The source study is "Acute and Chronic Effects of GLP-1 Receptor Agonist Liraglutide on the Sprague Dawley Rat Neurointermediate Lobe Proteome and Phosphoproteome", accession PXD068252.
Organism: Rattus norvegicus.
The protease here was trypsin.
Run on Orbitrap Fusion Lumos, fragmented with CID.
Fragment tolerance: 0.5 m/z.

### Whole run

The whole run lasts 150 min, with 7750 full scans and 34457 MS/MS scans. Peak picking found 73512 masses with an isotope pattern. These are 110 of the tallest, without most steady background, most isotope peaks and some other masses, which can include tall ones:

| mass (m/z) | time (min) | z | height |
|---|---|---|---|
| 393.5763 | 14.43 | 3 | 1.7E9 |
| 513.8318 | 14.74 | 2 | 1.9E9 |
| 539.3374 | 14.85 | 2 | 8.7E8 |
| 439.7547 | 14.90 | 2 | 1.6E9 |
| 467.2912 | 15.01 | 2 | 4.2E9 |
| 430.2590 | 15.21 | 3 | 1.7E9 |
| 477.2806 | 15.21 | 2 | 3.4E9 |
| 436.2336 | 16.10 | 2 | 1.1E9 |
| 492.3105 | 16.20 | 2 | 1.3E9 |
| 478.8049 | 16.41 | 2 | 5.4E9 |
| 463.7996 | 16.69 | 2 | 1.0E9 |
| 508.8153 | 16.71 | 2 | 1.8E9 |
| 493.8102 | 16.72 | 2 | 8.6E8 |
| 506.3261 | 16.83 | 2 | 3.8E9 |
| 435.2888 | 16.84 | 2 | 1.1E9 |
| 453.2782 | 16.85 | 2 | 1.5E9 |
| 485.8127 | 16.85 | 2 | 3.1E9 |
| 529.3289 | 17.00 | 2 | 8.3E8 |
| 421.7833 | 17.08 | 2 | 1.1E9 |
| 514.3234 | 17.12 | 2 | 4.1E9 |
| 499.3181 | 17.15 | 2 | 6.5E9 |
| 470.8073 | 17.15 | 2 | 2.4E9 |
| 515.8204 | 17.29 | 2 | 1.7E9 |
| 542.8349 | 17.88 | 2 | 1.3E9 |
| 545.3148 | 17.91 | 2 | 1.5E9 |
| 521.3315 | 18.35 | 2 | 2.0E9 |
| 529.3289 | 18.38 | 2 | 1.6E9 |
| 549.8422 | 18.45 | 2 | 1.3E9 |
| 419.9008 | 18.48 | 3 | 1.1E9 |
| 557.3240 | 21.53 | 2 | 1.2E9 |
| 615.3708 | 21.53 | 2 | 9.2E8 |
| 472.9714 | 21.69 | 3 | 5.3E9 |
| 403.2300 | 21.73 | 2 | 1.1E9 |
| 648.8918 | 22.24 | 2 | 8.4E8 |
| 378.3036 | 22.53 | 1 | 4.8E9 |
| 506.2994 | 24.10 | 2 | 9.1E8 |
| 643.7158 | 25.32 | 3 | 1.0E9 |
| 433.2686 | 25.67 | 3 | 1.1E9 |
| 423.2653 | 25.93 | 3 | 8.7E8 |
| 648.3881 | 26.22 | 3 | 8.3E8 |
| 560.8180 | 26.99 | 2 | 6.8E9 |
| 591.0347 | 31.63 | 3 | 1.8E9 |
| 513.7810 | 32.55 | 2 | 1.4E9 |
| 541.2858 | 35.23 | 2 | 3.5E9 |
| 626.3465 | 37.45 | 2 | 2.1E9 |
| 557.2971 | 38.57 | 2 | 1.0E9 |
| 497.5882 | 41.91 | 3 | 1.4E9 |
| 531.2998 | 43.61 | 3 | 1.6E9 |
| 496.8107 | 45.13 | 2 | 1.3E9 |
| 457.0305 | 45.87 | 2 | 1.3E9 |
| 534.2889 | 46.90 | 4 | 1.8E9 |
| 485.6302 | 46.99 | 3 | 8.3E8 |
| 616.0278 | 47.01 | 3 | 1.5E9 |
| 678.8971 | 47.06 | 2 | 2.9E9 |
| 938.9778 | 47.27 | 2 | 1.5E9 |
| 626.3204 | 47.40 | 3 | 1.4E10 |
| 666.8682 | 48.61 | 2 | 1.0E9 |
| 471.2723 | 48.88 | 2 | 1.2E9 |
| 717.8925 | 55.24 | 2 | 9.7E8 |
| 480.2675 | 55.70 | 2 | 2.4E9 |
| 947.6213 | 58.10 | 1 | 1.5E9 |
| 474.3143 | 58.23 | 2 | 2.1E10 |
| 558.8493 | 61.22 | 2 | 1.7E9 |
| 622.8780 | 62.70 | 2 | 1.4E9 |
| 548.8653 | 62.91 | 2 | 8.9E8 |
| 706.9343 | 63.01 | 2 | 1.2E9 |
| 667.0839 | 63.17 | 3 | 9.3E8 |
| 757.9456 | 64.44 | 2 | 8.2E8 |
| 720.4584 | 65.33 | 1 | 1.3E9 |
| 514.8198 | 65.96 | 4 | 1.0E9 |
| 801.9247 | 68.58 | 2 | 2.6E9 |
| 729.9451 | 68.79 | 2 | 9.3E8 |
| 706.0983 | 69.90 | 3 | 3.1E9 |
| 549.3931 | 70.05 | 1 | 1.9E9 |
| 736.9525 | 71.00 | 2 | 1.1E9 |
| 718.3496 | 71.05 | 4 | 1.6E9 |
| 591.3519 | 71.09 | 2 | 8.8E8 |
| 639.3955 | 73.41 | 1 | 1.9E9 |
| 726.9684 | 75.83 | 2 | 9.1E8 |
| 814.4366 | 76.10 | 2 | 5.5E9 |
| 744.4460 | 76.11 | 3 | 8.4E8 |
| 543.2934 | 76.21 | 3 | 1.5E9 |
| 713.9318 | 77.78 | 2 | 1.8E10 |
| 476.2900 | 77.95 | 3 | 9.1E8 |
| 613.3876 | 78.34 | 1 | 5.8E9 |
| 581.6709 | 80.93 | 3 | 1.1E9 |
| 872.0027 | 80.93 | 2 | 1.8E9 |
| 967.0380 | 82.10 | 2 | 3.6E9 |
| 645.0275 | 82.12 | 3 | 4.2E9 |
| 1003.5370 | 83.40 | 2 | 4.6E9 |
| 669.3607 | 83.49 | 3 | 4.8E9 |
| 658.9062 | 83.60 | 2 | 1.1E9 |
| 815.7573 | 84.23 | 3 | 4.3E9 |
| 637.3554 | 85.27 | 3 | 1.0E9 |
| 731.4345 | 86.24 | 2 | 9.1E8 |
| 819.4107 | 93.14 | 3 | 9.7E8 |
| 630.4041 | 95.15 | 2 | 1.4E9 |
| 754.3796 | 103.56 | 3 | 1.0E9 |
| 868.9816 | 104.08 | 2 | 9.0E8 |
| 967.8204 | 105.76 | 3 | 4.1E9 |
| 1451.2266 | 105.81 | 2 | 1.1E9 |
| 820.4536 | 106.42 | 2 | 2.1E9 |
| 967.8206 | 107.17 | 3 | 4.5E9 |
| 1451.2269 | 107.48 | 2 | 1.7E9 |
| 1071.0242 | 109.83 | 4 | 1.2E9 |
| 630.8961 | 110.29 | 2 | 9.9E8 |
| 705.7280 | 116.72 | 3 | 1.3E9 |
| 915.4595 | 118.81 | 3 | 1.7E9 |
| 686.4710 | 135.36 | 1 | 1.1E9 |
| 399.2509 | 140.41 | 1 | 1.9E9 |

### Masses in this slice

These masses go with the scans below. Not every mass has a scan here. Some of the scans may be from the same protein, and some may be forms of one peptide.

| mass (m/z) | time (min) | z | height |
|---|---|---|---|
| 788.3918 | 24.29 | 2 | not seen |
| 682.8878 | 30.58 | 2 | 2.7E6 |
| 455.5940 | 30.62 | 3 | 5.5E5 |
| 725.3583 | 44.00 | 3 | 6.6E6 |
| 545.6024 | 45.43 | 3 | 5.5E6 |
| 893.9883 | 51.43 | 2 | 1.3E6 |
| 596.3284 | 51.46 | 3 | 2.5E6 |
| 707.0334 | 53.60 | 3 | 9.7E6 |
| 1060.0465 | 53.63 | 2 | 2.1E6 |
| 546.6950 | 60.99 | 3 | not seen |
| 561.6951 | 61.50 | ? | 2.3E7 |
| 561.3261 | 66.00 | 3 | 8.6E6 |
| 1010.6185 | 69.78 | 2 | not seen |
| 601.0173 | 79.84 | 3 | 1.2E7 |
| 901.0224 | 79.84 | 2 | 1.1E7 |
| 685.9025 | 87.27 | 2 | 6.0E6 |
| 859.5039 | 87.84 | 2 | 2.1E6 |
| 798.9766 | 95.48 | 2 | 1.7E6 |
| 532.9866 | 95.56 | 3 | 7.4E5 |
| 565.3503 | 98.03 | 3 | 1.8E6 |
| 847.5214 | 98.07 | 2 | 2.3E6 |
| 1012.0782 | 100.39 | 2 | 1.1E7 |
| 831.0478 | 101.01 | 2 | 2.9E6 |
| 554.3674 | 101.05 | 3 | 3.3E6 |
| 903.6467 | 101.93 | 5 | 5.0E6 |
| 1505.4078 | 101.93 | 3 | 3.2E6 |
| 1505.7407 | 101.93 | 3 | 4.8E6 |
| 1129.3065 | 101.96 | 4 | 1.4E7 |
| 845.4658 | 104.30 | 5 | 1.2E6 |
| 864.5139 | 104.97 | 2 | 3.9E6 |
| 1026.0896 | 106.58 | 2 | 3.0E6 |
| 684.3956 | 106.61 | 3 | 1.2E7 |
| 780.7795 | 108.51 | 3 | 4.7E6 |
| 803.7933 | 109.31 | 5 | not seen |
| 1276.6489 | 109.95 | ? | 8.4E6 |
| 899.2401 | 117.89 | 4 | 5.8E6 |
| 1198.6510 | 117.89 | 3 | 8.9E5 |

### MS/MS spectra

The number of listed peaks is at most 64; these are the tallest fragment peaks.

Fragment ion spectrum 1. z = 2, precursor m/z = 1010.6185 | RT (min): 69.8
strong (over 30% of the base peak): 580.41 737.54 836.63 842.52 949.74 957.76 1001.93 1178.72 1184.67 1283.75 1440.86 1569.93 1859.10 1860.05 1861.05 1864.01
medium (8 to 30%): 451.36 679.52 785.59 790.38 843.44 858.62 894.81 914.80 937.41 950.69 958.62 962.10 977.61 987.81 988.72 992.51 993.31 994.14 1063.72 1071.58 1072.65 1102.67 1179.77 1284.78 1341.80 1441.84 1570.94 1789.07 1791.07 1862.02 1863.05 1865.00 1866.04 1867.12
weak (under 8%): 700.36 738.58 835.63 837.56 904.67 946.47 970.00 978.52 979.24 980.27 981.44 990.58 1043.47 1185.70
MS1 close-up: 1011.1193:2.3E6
Fragment assignments: y1 (451.36), y2 (580.41), y3 (679.52), b1 (737.54), b1 isotope (738.58), b8^2+ (785.59), b2 (836.63), b2 isotope (837.56), y4 (842.52), y4 isotope (843.44), b3 (949.74), b3 isotope (950.69), y5 (957.76), y5 isotope (958.62), parent-H2O^2+ (1001.93), b4 (1063.72), y6 (1071.58), y6 isotope (1072.65), b5 (1178.72), b5 isotope (1179.77), y7 (1184.67), y7 isotope (1185.70), y8 (1283.75), y8 isotope (1284.78), b6 (1341.80), b7 (1440.86), b7 isotope (1441.84), b8 (1569.93), b8 isotope (1570.94)
Plausible peptides:
- [TMTpro]-K[TMTpro]VINDYVEK[TMTpro] (0.99)
Source protein: Alpha-1-antiproteinase (Serpina1, P17475)

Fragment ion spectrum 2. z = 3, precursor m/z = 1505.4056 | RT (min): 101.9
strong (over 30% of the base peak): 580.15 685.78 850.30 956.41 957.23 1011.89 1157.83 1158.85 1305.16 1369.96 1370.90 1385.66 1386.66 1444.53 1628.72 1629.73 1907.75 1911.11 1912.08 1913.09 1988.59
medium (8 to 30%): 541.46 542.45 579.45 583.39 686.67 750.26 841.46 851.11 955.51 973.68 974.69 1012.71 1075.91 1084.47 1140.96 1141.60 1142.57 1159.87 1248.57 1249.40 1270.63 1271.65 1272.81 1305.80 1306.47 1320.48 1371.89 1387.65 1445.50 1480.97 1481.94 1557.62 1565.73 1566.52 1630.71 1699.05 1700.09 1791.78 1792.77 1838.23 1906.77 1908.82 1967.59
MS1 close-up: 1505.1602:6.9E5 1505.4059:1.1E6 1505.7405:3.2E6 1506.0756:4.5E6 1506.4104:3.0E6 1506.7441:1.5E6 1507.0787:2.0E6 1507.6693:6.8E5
Fragment assignments: y5 (541.46), y8^2+ (579.45), b2 (583.39), y10^2+ (685.78), y11^2+ (750.26), b4 (841.46), y13^2+ (850.30), b6 (955.51), y15^2+ (956.41), y6 (973.68), y6 isotope (974.69), y17^2+ (1084.47), y18^2+ (1140.96), b8 (1141.60), b8 isotope (1142.57), y8 (1157.83), y8 isotope (1158.85), y20^2+ (1248.57), b9 (1270.63), b9 isotope (1271.65), y9 (1272.81), y21^2+ (1305.16), y10 (1369.96), y10 isotope (1370.90), b10 (1385.66), b10 isotope (1386.66), y11-H2O (1480.97), y11-NH3 (1481.94), y25^2+ (1565.73), b12 (1628.72), b12 isotope (1629.73), y13 (1699.05), y13 isotope (1700.09), b13 (1791.78), b13 isotope (1792.77), b14 (1906.77), b14 isotope (1907.75), y15 (1911.11), y15 isotope (1912.08)
Plausible peptides:
- [TMTpro]-YDEEGGGEEDQDYDLSQLQQPDTVEPDAIK[TMTpro]PVGIR (0.99)
Source protein: Cadherin-2 (Cdh2, Q9Z1Y3)

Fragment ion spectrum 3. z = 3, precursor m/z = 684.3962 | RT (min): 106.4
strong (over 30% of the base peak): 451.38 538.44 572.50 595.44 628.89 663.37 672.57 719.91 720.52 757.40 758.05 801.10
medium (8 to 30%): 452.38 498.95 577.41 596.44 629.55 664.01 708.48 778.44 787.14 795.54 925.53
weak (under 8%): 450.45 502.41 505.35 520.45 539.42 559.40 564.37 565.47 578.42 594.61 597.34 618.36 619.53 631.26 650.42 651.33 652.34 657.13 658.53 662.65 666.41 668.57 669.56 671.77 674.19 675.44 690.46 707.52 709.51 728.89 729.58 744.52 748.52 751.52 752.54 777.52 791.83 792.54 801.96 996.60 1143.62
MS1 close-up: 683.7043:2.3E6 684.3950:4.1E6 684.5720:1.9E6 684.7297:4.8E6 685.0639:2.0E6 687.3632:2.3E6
Fragment assignments: y1 (451.38), y1 isotope (452.38), b7^2+ (498.95), b2 (505.35), y2 (538.44), y2 isotope (539.42), b8^2+ (572.50), y3-H2O (577.41), y3 (595.44), y3 isotope (596.44), b9^2+ (628.89), b10-H2O^2+ (663.37), b10^2+ (672.57), b4 (707.52), y4 (708.48), y4 isotope (709.51), b11-H2O^2+ (719.91), b12^2+ (757.40), y5-H2O (777.52), b5 (778.44), y5 (795.54), b13^2+ (801.10), b6 (925.53), b7 (996.60), b8 (1143.62)
Plausible peptides:
- [TMTpro]-SITTAFAM[Oxidation]LSLGSK[TMTpro] (0.99)
Source protein: Alpha-1-antiproteinase (Serpina1, P17475)

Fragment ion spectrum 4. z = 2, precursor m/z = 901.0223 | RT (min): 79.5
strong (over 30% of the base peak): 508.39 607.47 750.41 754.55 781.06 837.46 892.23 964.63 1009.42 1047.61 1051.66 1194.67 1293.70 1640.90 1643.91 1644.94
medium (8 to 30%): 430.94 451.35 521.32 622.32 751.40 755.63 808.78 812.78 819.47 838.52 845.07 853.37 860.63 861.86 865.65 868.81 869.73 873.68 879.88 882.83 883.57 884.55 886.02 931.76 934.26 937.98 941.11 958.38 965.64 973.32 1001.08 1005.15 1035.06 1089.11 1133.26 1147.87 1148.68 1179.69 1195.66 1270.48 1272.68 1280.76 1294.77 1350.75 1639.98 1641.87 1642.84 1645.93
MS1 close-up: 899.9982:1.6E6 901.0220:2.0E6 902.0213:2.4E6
Fragment assignments: y1 (451.35), y2 (508.39), b2 (521.32), y3 (607.47), b3 (622.32), b4 (750.41), b4 isotope (751.40), y4 (754.55), y4 isotope (755.63), b5-H2O (819.47), b5 (837.46), b5 isotope (838.52), parent-H2O^2+ (892.23), y6 (964.63), y6 isotope (965.64), b7 (1047.61), y7 (1051.66), y8 (1179.69), b8 (1194.67), b8 isotope (1195.66), y9 (1280.76), b9 (1293.70), b9 isotope (1294.77), b10 (1350.75)
Plausible peptides:
- [TMTpro]-SETQSPLFVGK[TMTpro] (0.99)
Source protein: Alpha-1-antiproteinase (Serpina1, P17475)

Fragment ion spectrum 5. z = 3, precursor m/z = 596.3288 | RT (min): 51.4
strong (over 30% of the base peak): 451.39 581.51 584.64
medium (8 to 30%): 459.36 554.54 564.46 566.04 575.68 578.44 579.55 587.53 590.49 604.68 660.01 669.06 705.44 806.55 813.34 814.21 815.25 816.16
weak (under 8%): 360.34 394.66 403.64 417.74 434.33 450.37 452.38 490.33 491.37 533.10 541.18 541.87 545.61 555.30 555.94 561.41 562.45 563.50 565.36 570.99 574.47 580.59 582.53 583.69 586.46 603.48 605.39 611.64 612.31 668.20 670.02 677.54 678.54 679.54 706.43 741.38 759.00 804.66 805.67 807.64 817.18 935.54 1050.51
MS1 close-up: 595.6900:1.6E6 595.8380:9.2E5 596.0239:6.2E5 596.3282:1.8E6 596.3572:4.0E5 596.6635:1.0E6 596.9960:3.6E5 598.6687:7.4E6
Fragment assignments: y1 (451.39), y1 isotope (452.38), b6-H2O^2+ (459.36), y7^2+ (541.87), b8^2+ (554.54), y2-H2O (561.41), y2-NH3 (562.45), a3 (564.46), y2 (579.55), y2 isotope (580.59), parent-H2O^3+ (590.49), b9^2+ (604.68), b10-H2O^2+ (660.01), b10^2+ (669.06), b4 (705.44), b4 isotope (706.43), b5 (806.55), b5 isotope (807.64), b6 (935.54), b7 (1050.51)
Plausible peptides:
- [TMTpro]-EGTLTEDGTQK[TMTpro] (0.99)
Source protein: Coagulation factor V (F5, A0A0G2K3W2)

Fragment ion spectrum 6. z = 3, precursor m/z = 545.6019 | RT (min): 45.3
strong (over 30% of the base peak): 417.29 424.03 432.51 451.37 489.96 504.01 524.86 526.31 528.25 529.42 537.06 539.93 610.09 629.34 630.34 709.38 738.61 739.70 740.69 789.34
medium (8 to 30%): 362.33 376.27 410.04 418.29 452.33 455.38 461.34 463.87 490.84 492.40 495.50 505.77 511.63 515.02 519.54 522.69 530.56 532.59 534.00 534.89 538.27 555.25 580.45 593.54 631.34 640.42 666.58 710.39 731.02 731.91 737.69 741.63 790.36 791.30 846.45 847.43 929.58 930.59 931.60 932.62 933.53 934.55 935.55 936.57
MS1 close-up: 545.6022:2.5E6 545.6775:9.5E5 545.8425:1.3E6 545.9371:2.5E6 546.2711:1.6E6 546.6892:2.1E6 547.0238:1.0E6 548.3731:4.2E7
Fragment assignments: y3 (417.29), y3 isotope (418.29), y7^2+ (463.87), b5^2+ (504.01), y8^2+ (528.25), parent-H2O^3+ (539.93), b2 (580.45), b7^2+ (610.09), y5 (629.34), y5 isotope (630.34), b8^2+ (666.58), b3 (709.38), b9^2+ (731.02), y6 (789.34), b4 (846.45)
Plausible peptides:
- [TMTpro]-FQEHC[Carbamidomethyl]PDLER (0.99)
Source protein: Periplakin (Ppl, A6K4P2)

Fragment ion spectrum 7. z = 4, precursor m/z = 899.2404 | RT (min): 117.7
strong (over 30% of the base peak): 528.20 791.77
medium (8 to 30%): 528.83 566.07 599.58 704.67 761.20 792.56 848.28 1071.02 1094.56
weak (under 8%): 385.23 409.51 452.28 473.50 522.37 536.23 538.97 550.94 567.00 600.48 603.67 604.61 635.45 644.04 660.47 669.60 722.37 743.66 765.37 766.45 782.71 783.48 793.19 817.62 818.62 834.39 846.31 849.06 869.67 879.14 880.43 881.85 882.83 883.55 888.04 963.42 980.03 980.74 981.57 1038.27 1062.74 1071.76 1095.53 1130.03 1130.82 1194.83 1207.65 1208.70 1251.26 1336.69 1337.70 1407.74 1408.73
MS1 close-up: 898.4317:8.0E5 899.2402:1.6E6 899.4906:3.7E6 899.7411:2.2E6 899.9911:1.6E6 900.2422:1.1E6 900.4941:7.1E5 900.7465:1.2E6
Fragment assignments: y3 (385.23), a3 (536.23), y7^2+ (566.07), b4 (635.45), b12^2+ (704.67), b5 (722.37), b13^2+ or b6-H2O (761.20), y11^2+ (791.77), y4 (817.62), y12^2+ (848.28), b7 (880.43), b8-H2O (963.42), y14^2+ (980.03), b25^3+ (1071.02), b9 (1094.56), b9 isotope (1095.53), b10 (1207.65), b10 isotope (1208.70), b11 (1336.69), b11 isotope (1337.70), b12 (1407.74)
Plausible peptides:
- [TMTpro]-DGSASGTTLLEALDC[Trioxidation]ILPPTRPTDK[TMTpro]PLR (0.85)
- anything else (0.15)
Source protein: Elongation factor 1-alpha 1 (Eef1a1, P62630)

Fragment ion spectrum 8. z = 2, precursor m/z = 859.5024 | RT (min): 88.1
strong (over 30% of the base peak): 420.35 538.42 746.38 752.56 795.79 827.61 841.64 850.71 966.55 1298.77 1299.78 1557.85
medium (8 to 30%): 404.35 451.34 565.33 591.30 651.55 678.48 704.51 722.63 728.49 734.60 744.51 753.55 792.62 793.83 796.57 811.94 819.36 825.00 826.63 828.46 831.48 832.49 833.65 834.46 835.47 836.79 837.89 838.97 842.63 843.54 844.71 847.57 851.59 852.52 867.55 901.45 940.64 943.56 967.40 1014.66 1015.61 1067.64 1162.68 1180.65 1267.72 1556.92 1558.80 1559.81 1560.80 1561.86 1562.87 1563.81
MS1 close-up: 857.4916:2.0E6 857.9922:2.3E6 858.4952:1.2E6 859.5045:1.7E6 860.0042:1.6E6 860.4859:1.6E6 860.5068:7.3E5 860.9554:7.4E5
Fragment assignments: b1 (420.35), y1 (451.34), y2 (538.42), b3 (591.30), y3 (651.55), b4 (704.51), y4 (752.56), y4 isotope (753.55), y5-H2O (833.65), parent-H2O^2+ (850.71), y5 (851.59), y5 isotope (852.52), b5 (867.55), b6 (966.55), b6 isotope (967.40), y6 (1014.66), y6 isotope (1015.61), b7 (1067.64), b8-H2O (1162.68), b8 (1180.65), b9 (1267.72), y9 (1298.77), y9 isotope (1299.78)
Plausible peptides:
- [TMTpro]-N[Deamidated]GNIYVTLSK[TMTpro] (0.98)
Source protein: Rieske domain-containing protein (Rfesd, A6I4F6)

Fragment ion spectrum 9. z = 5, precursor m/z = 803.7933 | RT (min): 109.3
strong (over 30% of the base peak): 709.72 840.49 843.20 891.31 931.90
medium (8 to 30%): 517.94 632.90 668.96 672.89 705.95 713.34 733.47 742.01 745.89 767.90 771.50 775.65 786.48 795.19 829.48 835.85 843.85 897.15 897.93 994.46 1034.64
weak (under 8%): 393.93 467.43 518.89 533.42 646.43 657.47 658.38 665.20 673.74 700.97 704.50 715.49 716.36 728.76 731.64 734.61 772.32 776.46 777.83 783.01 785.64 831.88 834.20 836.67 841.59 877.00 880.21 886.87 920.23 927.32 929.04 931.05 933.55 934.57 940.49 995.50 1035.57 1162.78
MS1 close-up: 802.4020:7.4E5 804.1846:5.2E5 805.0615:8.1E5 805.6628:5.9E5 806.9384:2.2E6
Fragment assignments: no assignments
Plausible peptides: not identified

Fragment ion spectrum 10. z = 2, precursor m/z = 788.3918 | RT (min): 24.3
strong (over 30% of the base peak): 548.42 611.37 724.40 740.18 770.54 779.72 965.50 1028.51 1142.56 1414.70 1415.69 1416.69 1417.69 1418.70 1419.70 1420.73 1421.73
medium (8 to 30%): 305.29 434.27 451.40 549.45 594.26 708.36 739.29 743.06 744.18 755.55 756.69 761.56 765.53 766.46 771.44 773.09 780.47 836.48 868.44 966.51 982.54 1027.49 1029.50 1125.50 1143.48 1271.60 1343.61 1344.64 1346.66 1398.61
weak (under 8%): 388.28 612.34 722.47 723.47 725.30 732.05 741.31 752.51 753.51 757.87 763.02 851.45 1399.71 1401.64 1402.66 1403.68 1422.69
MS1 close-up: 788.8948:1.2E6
Fragment assignments: b1 (434.27), y1 (451.40), b2 (594.26), y2 (611.37), y2 isotope (612.34), b3 (708.36), y3-H2O (722.47), y3-NH3 (723.47), parent-H2O^2+ (779.72), b4 (836.48), y4-NH3 (851.45), y4 (868.44), b5 (965.50), b5 isotope (966.51), y5 (982.54), b6 (1125.50), y6 (1142.56), y6 isotope (1143.48)
Plausible peptides:
- [TMTpro]-EC[Carbamidomethyl]NQEC[Carbamidomethyl]K[TMTpro] (0.99)
Source protein: Sialate:O-sulfotransferase 1 (Wscd1, Q505J3)

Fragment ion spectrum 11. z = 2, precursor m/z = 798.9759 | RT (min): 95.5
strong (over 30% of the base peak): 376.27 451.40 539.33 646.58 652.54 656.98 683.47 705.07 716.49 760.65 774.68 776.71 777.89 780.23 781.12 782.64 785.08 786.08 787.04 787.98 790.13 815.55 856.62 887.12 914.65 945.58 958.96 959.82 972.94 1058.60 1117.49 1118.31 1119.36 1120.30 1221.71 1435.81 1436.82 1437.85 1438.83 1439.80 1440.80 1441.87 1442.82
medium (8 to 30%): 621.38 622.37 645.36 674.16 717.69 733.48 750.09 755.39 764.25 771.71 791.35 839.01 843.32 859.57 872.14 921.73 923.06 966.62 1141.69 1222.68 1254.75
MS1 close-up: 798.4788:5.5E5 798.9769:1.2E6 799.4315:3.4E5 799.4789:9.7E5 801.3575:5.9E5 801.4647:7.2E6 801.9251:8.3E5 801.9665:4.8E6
Fragment assignments: b1 (376.27), b2 (539.33), b3 (652.54), y6 (683.47), y7 (782.64), parent-H2O^2+ (790.13), b4 (815.55), b5 (914.65), y8 (945.58), y9 (1058.60), b7 (1141.69), y10 (1221.71), y10 isotope (1222.68), b8 (1254.75)
Plausible peptides:
- [TMTpro]-AYIYVVQLPAR (0.99)
Source protein: Neural cell adhesion molecule L1 (L1cam, Q05695)

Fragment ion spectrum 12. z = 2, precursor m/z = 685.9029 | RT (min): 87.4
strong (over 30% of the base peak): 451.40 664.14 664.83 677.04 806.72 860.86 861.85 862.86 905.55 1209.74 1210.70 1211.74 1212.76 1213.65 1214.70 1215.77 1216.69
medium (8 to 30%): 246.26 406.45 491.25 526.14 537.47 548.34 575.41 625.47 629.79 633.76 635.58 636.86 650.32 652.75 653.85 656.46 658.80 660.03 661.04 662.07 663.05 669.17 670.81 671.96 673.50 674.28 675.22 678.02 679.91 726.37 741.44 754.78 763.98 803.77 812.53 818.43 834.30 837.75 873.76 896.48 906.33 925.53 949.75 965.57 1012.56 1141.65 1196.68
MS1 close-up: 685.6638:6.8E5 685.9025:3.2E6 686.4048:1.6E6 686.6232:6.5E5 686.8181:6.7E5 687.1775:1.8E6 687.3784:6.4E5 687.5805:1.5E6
Fragment assignments: b1 (406.45), parent-H2O^2+ (677.04), b4 (741.44), b5 (812.53), y8 (818.43), b6 (925.53), y9 (965.57), b7 (1012.56), b9 (1196.68)
Plausible peptides:
- [TMTpro]-TFSTALSALR (0.90)
Source protein: NBAS subunit of NRZ tethering complex (Nbas, F1M0U5)

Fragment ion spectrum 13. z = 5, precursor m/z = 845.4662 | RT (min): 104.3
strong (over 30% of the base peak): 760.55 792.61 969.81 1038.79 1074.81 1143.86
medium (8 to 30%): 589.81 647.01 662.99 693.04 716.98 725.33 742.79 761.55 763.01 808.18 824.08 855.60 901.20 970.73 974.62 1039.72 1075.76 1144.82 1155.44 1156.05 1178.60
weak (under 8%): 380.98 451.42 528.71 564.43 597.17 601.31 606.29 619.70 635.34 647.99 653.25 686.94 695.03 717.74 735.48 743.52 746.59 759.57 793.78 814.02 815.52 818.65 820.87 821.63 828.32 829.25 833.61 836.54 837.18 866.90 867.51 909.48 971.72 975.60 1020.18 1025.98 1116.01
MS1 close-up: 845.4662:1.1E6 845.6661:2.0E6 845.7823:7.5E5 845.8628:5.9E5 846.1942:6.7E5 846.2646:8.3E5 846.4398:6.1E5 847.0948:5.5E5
Fragment assignments: y1 (451.42), y2 (564.43), b6^2+ (662.99), y14^3+ (716.98), y4 (760.55), y4 isotope (761.55), b8^2+ (792.61), y10^2+ (855.60), b10^2+ (901.20), y12^2+ (969.81), b11^2+ (974.62), b12^2+ (1038.79), y14^2+ (1074.81), b14^2+ (1143.86), b22^3+ (1155.44)
Plausible peptides:
- [TMTpro]-K[TMTpro]TEEDLC[Carbamidomethyl]VGC[Carbamidomethyl]FQPIPMDSSDLK[TMTpro]PVLK[TMTpro] (0.99)
Source protein: T-kininogen 2 (P08932) (or a close relative)

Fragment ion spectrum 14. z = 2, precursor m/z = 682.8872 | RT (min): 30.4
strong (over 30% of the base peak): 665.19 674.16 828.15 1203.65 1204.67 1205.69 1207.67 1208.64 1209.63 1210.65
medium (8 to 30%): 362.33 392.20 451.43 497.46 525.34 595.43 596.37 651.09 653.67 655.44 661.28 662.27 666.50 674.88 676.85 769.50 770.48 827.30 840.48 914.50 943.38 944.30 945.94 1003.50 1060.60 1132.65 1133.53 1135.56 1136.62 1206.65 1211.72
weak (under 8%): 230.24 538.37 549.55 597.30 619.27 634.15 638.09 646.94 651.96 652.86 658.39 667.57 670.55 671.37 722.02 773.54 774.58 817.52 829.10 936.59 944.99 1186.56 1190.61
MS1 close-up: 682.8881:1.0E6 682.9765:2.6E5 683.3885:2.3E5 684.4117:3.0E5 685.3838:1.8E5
Fragment assignments: b1 (362.33), y1 (451.43), a2 (497.46), b2 (525.34), y2 (538.37), y3 (595.43), b3 (596.37), b3 isotope (597.30), a4 (655.44), parent-H2O^2+ (674.16), y5 (769.50), b5 (770.48), y6 (840.48), b7 (914.50), y7 (1003.50)
Plausible peptides:
- [TMTpro]-GYASSGSK[TMTpro] (0.99)
Source protein: Serine and arginine rich splicing factor 12 (Srsf12, A0A8I6A854)

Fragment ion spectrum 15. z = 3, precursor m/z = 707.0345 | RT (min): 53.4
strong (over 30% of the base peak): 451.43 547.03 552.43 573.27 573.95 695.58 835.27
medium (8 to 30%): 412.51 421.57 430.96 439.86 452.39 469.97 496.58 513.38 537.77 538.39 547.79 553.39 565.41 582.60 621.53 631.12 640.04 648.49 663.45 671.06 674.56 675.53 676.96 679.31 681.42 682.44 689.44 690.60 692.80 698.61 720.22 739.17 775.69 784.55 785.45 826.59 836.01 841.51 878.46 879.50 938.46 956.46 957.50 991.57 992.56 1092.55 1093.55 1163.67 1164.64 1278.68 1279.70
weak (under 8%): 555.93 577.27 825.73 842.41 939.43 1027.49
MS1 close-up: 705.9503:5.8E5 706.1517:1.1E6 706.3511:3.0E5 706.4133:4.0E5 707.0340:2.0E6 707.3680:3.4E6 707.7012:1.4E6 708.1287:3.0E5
Fragment assignments: y1 (451.43), y1 isotope (452.39), b6^2+ (496.58), b7-H2O^2+ (537.77), b7^2+ (547.03), y2 (552.43), y2 isotope (553.39), y7-H2O^2+ (555.93), b8-H2O^2+ (573.27), b8^2+ (582.60), y8^2+ (621.53), b9^2+ (640.04), b3 (648.49), y3-H2O (663.45), y3 (681.42), y3 isotope (682.44), b11^2+ or y11-H2O^2+ (784.55), b12-H2O^2+ (825.73), b12^2+ (835.27), y4 (841.51), y4 isotope (842.41), b5 (878.46), b5 isotope (879.50), y5-H2O (938.46), y5 (956.46), b6 (991.57), y6 (1027.49), b7 (1092.55), b8 (1163.67), b9 (1278.68)
Plausible peptides:
- [TMTpro]-QTNTELTADC[Carbamidomethyl]ETK[TMTpro] (0.99)
Source protein: T-kininogen 2 (P08932)

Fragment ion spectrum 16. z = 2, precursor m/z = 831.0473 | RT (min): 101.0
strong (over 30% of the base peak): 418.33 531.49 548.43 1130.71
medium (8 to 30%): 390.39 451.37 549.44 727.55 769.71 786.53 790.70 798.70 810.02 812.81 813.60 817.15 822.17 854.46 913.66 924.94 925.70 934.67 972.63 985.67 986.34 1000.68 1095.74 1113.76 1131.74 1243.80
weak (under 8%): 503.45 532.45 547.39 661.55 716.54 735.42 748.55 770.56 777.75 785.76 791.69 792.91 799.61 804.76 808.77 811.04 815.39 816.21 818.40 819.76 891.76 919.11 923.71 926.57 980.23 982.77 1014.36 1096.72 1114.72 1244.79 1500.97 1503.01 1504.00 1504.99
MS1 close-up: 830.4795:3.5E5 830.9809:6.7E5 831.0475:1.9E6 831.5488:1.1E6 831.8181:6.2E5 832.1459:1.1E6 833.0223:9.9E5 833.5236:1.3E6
Fragment assignments: a1 (390.39), b1 (418.33), y1 (451.37), a2 (503.45), b2 (531.49), b2 isotope (532.45), y2 (548.43), y2 isotope (549.44), y3 (661.55), b4 (727.55), y4 (748.55), parent-H2O^2+ (822.17), b6 (913.66), y6 (934.67), b7-H2O (982.77), b7 (1000.68), b8-H2O (1095.74), b8-H2O isotope (1096.72), b8 (1113.76), b8 isotope (1114.72), y8 (1130.71), y8 isotope (1131.74), y9 (1243.80), y9 isotope (1244.79)
Plausible peptides:
- [TMTpro]-LLPVVSSLPK[TMTpro] (0.99)
Source protein: NACHT and WD repeat domain containing 2 (Nwd2, A0A0G2JZT1)

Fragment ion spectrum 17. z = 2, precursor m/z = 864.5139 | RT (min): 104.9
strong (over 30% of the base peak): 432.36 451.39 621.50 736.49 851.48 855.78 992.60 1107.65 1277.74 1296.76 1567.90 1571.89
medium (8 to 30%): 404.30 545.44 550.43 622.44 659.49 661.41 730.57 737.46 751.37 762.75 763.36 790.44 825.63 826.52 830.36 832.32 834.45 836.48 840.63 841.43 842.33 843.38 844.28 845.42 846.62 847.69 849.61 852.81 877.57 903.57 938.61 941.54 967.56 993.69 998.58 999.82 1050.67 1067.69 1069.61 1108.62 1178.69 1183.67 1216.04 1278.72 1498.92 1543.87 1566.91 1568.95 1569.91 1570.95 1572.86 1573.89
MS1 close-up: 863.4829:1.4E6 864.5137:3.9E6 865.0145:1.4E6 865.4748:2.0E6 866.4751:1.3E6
Fragment assignments: y1 (451.39), y2 (550.43), b3 (661.41), b4 (790.44), y4 (825.63), parent-H2O^2+ (855.78), b5 (903.57), y5 (938.61), b6 (1050.67), y6 (1067.69), b7 (1178.69), b8 (1277.74), b8 isotope (1278.72)
Plausible peptides:
- [TMTpro]-NLEELFQVK[TMTpro] (0.98)
Source protein: Cingulin-like 1 (Cgnl1, A0ABK0LKA5)

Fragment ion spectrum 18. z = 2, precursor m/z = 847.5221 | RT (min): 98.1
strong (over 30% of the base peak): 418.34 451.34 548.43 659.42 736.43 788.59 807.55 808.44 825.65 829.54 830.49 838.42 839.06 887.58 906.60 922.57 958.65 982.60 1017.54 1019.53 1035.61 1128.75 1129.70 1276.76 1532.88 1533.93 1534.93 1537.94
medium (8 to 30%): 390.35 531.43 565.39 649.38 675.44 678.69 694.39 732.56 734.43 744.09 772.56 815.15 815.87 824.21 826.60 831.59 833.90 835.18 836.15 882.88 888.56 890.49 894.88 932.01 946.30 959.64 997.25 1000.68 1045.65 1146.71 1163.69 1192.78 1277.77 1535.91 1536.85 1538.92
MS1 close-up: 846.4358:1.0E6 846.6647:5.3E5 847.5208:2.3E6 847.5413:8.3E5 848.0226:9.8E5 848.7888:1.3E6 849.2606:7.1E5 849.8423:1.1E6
Fragment assignments: a1 (390.35), b1 (418.34), y1 (451.34), b2 (531.43), y2 (565.39), b3 (659.42), y3 (694.39), b4 (772.56), y4 (807.55), y4 isotope (808.44), parent-H2O^2+ (838.42), b5 (887.58), b5 isotope (888.56), y5 (922.57), b6-H2O (982.60), b6 (1000.68), y6 (1035.61), y7-NH3 (1146.71), y7 (1163.69), y8 (1276.76), y8 isotope (1277.77)
Plausible peptides:
- [TMTpro]-ILQLDLENK[TMTpro] (0.99)
Source protein: GRIP and coiled-coil domain-containing protein 1 (Gcc1, A6IEA5)

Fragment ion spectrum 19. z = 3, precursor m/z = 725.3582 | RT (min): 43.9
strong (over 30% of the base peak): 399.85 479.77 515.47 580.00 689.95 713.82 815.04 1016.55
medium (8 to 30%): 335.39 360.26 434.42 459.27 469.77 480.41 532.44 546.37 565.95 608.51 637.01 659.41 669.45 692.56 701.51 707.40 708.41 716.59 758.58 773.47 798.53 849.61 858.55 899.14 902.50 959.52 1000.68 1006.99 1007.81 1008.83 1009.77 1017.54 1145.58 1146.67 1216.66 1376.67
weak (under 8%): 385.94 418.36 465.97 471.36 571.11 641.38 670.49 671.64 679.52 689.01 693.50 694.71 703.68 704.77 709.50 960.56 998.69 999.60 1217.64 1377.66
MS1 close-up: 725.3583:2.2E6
Fragment assignments: b3^2+ (335.39), y3 (360.26), b4^2+ (399.85), b1 (418.36), y4 (459.27), b5^2+ (479.77), y9^2+ (480.41), b6^2+ (515.47), b2 (532.44), y5 (546.37), b7^2+ (580.00), b8^2+ (608.51), b9^2+ (637.01), y6 (659.41), b3 (669.45), b3 isotope (670.49), y13^2+ (689.01), b10-H2O^2+ (692.56), b10^2+ (701.51), b11^2+ (758.58), y7 (773.47), b4 (798.53), b12^2+ (815.04), b13-H2O^2+ (849.61), b13^2+ (858.55), b14-H2O^2+ (899.14), y8 (902.50), y9 (959.52), y9 isotope (960.56), y10-NH3 (999.60), b16^2+ (1000.68), y10 (1016.55), y10 isotope (1017.54), y11 (1145.58), y11 isotope (1146.67), y12 (1216.66), y12 isotope (1217.64), y13 (1376.67), y13 isotope (1377.66)
Plausible peptides:
- [TMTpro]-LNHEC[Carbamidomethyl]AEGGENLSVGQR (0.99)
Source protein: Multidrug resistance-associated protein 1 (Abcc1, Q8CG09)

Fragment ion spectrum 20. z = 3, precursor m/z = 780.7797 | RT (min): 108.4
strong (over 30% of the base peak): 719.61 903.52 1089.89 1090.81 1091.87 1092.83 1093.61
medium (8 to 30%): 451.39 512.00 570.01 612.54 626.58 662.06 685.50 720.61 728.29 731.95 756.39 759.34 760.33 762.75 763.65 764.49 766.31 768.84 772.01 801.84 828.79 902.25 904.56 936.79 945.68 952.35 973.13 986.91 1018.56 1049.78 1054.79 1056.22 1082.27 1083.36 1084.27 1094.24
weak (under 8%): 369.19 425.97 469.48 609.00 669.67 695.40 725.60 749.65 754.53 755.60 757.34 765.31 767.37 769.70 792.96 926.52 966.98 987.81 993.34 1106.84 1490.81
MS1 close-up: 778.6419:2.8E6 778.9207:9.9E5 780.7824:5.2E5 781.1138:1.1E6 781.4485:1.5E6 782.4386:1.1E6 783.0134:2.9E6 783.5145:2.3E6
Fragment assignments: b2^2+ (425.97), y3 (451.39), b3^2+ (469.48), b5^2+ (570.01), b6^2+ (626.58), b7^2+ (662.06), y5 (685.50), b8^2+ (719.61), y6 (756.39), b9^2+ (792.96), b10^2+ (828.79), b11^2+ (902.25), y7 (903.52), y7 isotope (904.56), b12-H2O^2+ (936.79), b12^2+ (945.68), b13-H2O^2+ (993.34), y8 (1018.56), y13 (1490.81)
Plausible peptides:
- [TMTpro]-K[TMTpro]ISSNLADFAFSLYR (0.99)
Source protein: Alpha-1-antiproteinase (Serpina1, P17475)

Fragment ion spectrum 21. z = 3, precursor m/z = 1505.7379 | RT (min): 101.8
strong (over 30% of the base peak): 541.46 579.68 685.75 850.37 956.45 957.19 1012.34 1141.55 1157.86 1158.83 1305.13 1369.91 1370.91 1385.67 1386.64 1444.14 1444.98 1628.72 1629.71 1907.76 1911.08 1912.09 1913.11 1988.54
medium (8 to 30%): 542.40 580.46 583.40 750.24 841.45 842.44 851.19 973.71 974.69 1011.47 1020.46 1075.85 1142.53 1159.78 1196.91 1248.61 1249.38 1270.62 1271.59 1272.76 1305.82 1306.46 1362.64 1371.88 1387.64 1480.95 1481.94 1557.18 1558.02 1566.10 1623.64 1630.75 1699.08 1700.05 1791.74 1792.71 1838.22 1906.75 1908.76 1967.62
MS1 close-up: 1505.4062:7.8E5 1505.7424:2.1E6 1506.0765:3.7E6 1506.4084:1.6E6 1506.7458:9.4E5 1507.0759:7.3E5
Fragment assignments: y5 (541.46), y5 isotope (542.40), y8^2+ (579.68), b2 (583.40), y10^2+ (685.75), y11^2+ (750.24), b4 (841.45), b4 isotope (842.44), y6 (973.71), y6 isotope (974.69), y17-H2O^2+ (1075.85), b8 (1141.55), b8 isotope (1142.53), y8 (1157.86), y8 isotope (1158.83), y20^2+ (1248.61), b9 (1270.62), b9 isotope (1271.59), y9 (1272.76), y21^2+ (1305.13), y22^2+ (1362.64), y10 (1369.91), y10 isotope (1370.91), b10 (1385.67), b10 isotope (1386.64), y23^2+ (1444.14), y11-H2O (1480.95), y25^2+ (1566.10), y26^2+ (1623.64), b12 (1628.72), b12 isotope (1629.71), y13 (1699.08), b13 (1791.74), b13 isotope (1792.71), y31^2+ (1838.22), b14 (1906.75), b14 isotope (1907.76), y15 (1911.08)
Plausible peptides:
- [TMTpro]-YDEEGGGEEDQDYDLSQLQQ[Deamidated]PDTVEPDAIK[TMTpro]PVGIR (0.45)
- [TMTpro]-YDEEGGGEEDQDYDLSQLQ[Deamidated]QPDTVEPDAIK[TMTpro]PVGIR (0.15)
- [TMTpro]-YDEEGGGEEDQDYDLSQ[Deamidated]LQQPDTVEPDAIK[TMTpro]PVGIR (0.10)
- [TMTpro]-YDEEGGGEEDQDYDLSQLQQPDTVEPDAIK[TMTpro]PVGIR with an M+1 precursor (0.10)
- anything else (0.20)
Source protein: Cadherin-2 (Cdh2, Q9Z1Y3), if the peptide is right

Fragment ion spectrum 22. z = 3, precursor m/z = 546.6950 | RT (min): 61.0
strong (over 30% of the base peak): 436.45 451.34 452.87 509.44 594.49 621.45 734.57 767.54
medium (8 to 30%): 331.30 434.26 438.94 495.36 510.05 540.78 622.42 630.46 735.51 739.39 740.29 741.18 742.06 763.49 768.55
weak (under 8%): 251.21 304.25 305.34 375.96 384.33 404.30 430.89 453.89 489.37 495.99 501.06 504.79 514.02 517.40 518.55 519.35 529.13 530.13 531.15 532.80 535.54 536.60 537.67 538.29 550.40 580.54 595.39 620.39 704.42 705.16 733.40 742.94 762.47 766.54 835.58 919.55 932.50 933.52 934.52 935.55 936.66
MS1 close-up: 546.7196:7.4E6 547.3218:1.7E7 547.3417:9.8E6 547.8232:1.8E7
Fragment assignments: b4^2+ (384.33), b1 (404.30), y1-NH3 (434.26), y5^2+ (436.45), y1 (451.34), b5^2+ (452.87), a2 (489.37), y6^2+ (504.79), b6^2+ (509.44), b2 (517.40), parent-H2O^3+ (540.78), y2 (550.40), b8^2+ (594.49), y3 (621.45), y3 isotope (622.42), b3 (630.46), y4 (734.57), y4 isotope (735.51), b4 (767.54), b4 isotope (768.55)
Plausible peptides:
- [TMTpro]-VLLHHLAVK[TMTpro] (0.99)
Source protein: Neural cell adhesion molecule L1 (L1cam, Q05695)

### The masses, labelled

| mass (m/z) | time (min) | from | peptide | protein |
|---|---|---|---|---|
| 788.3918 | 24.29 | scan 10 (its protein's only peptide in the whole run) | [TMTpro]-EC[Carbamidomethyl]NQEC[Carbamidomethyl]K[TMTpro] | Wscd1 (rests on one peptide) |
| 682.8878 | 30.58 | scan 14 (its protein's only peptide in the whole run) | [TMTpro]-GYASSGSK[TMTpro] | Srsf12 (rests on one peptide) |
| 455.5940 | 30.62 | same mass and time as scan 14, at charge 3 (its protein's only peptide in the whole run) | [TMTpro]-GYASSGSK[TMTpro] | Srsf12 (rests on one peptide) |
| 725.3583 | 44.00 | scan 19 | [TMTpro]-LNHEC[Carbamidomethyl]AEGGENLSVGQR | Abcc1 |
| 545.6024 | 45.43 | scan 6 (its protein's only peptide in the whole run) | [TMTpro]-FQEHC[Carbamidomethyl]PDLER | Ppl (rests on one peptide) |
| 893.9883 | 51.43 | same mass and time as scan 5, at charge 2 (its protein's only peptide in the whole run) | [TMTpro]-EGTLTEDGTQK[TMTpro] | Coagulation factor V (A0A0G2K3W2) (rests on one peptide) |
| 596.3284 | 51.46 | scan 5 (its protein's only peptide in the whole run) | [TMTpro]-EGTLTEDGTQK[TMTpro] | Coagulation factor V (A0A0G2K3W2) (rests on one peptide) |
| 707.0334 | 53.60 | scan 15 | [TMTpro]-QTNTELTADC[Carbamidomethyl]ETK[TMTpro] | T-kininogen 2 (P08932) |
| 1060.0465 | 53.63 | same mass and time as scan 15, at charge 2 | [TMTpro]-QTNTELTADC[Carbamidomethyl]ETK[TMTpro] | T-kininogen 2 (P08932) |
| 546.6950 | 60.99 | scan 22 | [TMTpro]-VLLHHLAVK[TMTpro] | L1cam |
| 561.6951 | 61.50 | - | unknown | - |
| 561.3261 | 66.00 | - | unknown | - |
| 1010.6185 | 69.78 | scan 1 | [TMTpro]-K[TMTpro]VINDYVEK[TMTpro] | Serpina1 |
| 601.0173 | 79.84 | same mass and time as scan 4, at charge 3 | [TMTpro]-SETQSPLFVGK[TMTpro] | Serpina1 |
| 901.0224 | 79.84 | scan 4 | [TMTpro]-SETQSPLFVGK[TMTpro] | Serpina1 |
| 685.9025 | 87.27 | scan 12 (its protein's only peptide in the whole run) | [TMTpro]-TFSTALSALR | Nbas (rests on one peptide) |
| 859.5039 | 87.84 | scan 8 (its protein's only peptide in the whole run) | [TMTpro]-N[Deamidated]GNIYVTLSK[TMTpro] | Rfesd (rests on one peptide) |
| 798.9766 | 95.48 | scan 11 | [TMTpro]-AYIYVVQLPAR | L1cam |
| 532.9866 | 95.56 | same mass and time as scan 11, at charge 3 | [TMTpro]-AYIYVVQLPAR | L1cam |
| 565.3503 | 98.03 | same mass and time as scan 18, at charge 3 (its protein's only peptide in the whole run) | [TMTpro]-ILQLDLENK[TMTpro] | Gcc1 (rests on one peptide) |
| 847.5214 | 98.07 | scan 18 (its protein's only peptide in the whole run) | [TMTpro]-ILQLDLENK[TMTpro] | Gcc1 (rests on one peptide) |
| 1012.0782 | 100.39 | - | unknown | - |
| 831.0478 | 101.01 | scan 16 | [TMTpro]-LLPVVSSLPK[TMTpro] | Nwd2 |
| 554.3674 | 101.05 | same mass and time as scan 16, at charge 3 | [TMTpro]-LLPVVSSLPK[TMTpro] | Nwd2 |
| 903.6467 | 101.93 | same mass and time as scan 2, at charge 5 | [TMTpro]-YDEEGGGEEDQDYDLSQLQQPDTVEPDAIK[TMTpro]PVGIR | Cdh2 |
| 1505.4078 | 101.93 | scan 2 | [TMTpro]-YDEEGGGEEDQDYDLSQLQQPDTVEPDAIK[TMTpro]PVGIR | Cdh2 |
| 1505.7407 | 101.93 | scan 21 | [TMTpro]-YDEEGGGEEDQDYDLSQLQQ[Deamidated]PDTVEPDAIK[TMTpro]PVGIR (only a guess) | Cdh2, if the peptide is right |
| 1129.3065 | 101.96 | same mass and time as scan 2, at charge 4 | [TMTpro]-YDEEGGGEEDQDYDLSQLQQPDTVEPDAIK[TMTpro]PVGIR | Cdh2 |
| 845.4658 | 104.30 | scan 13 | [TMTpro]-K[TMTpro]TEEDLC[Carbamidomethyl]VGC[Carbamidomethyl]FQPIPMDSSDLK[TMTpro]PVLK[TMTpro] | T-kininogen 2 (P08932) (or a close relative) |
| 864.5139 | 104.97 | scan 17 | [TMTpro]-NLEELFQVK[TMTpro] | Cgnl1 |
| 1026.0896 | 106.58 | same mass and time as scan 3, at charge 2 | [TMTpro]-SITTAFAM[Oxidation]LSLGSK[TMTpro] | Serpina1 |
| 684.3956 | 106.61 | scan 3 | [TMTpro]-SITTAFAM[Oxidation]LSLGSK[TMTpro] | Serpina1 |
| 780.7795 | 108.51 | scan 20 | [TMTpro]-K[TMTpro]ISSNLADFAFSLYR | Serpina1 |
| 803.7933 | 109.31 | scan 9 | unknown | - |
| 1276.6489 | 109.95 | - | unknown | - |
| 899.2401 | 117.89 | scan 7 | [TMTpro]-DGSASGTTLLEALDC[Trioxidation]ILPPTRPTDK[TMTpro]PLR | Eef1a1 |
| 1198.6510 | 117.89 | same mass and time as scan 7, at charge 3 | [TMTpro]-DGSASGTTLLEALDC[Trioxidation]ILPPTRPTDK[TMTpro]PLR | Eef1a1 |

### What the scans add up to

- Scans 1, 3, 4 and 20: 4 peptides of Alpha-1-antiproteinase (Serpina1, P17475). These scans cover residues 43-57, 74-87, 173-181 and 395-405 of its 411 residues.
- Scans 11 and 22: 2 peptides of Neural cell adhesion molecule L1 (L1cam, Q05695). These scans cover residues 416-426 and 1096-1104 of its 1259 residues.
- Scans 13 and 15: 2 peptides of T-kininogen 2 (P08932). These scans cover residues 135-160 and 330-342 of its 430 residues. 1 of the peptides could also come from a close relative.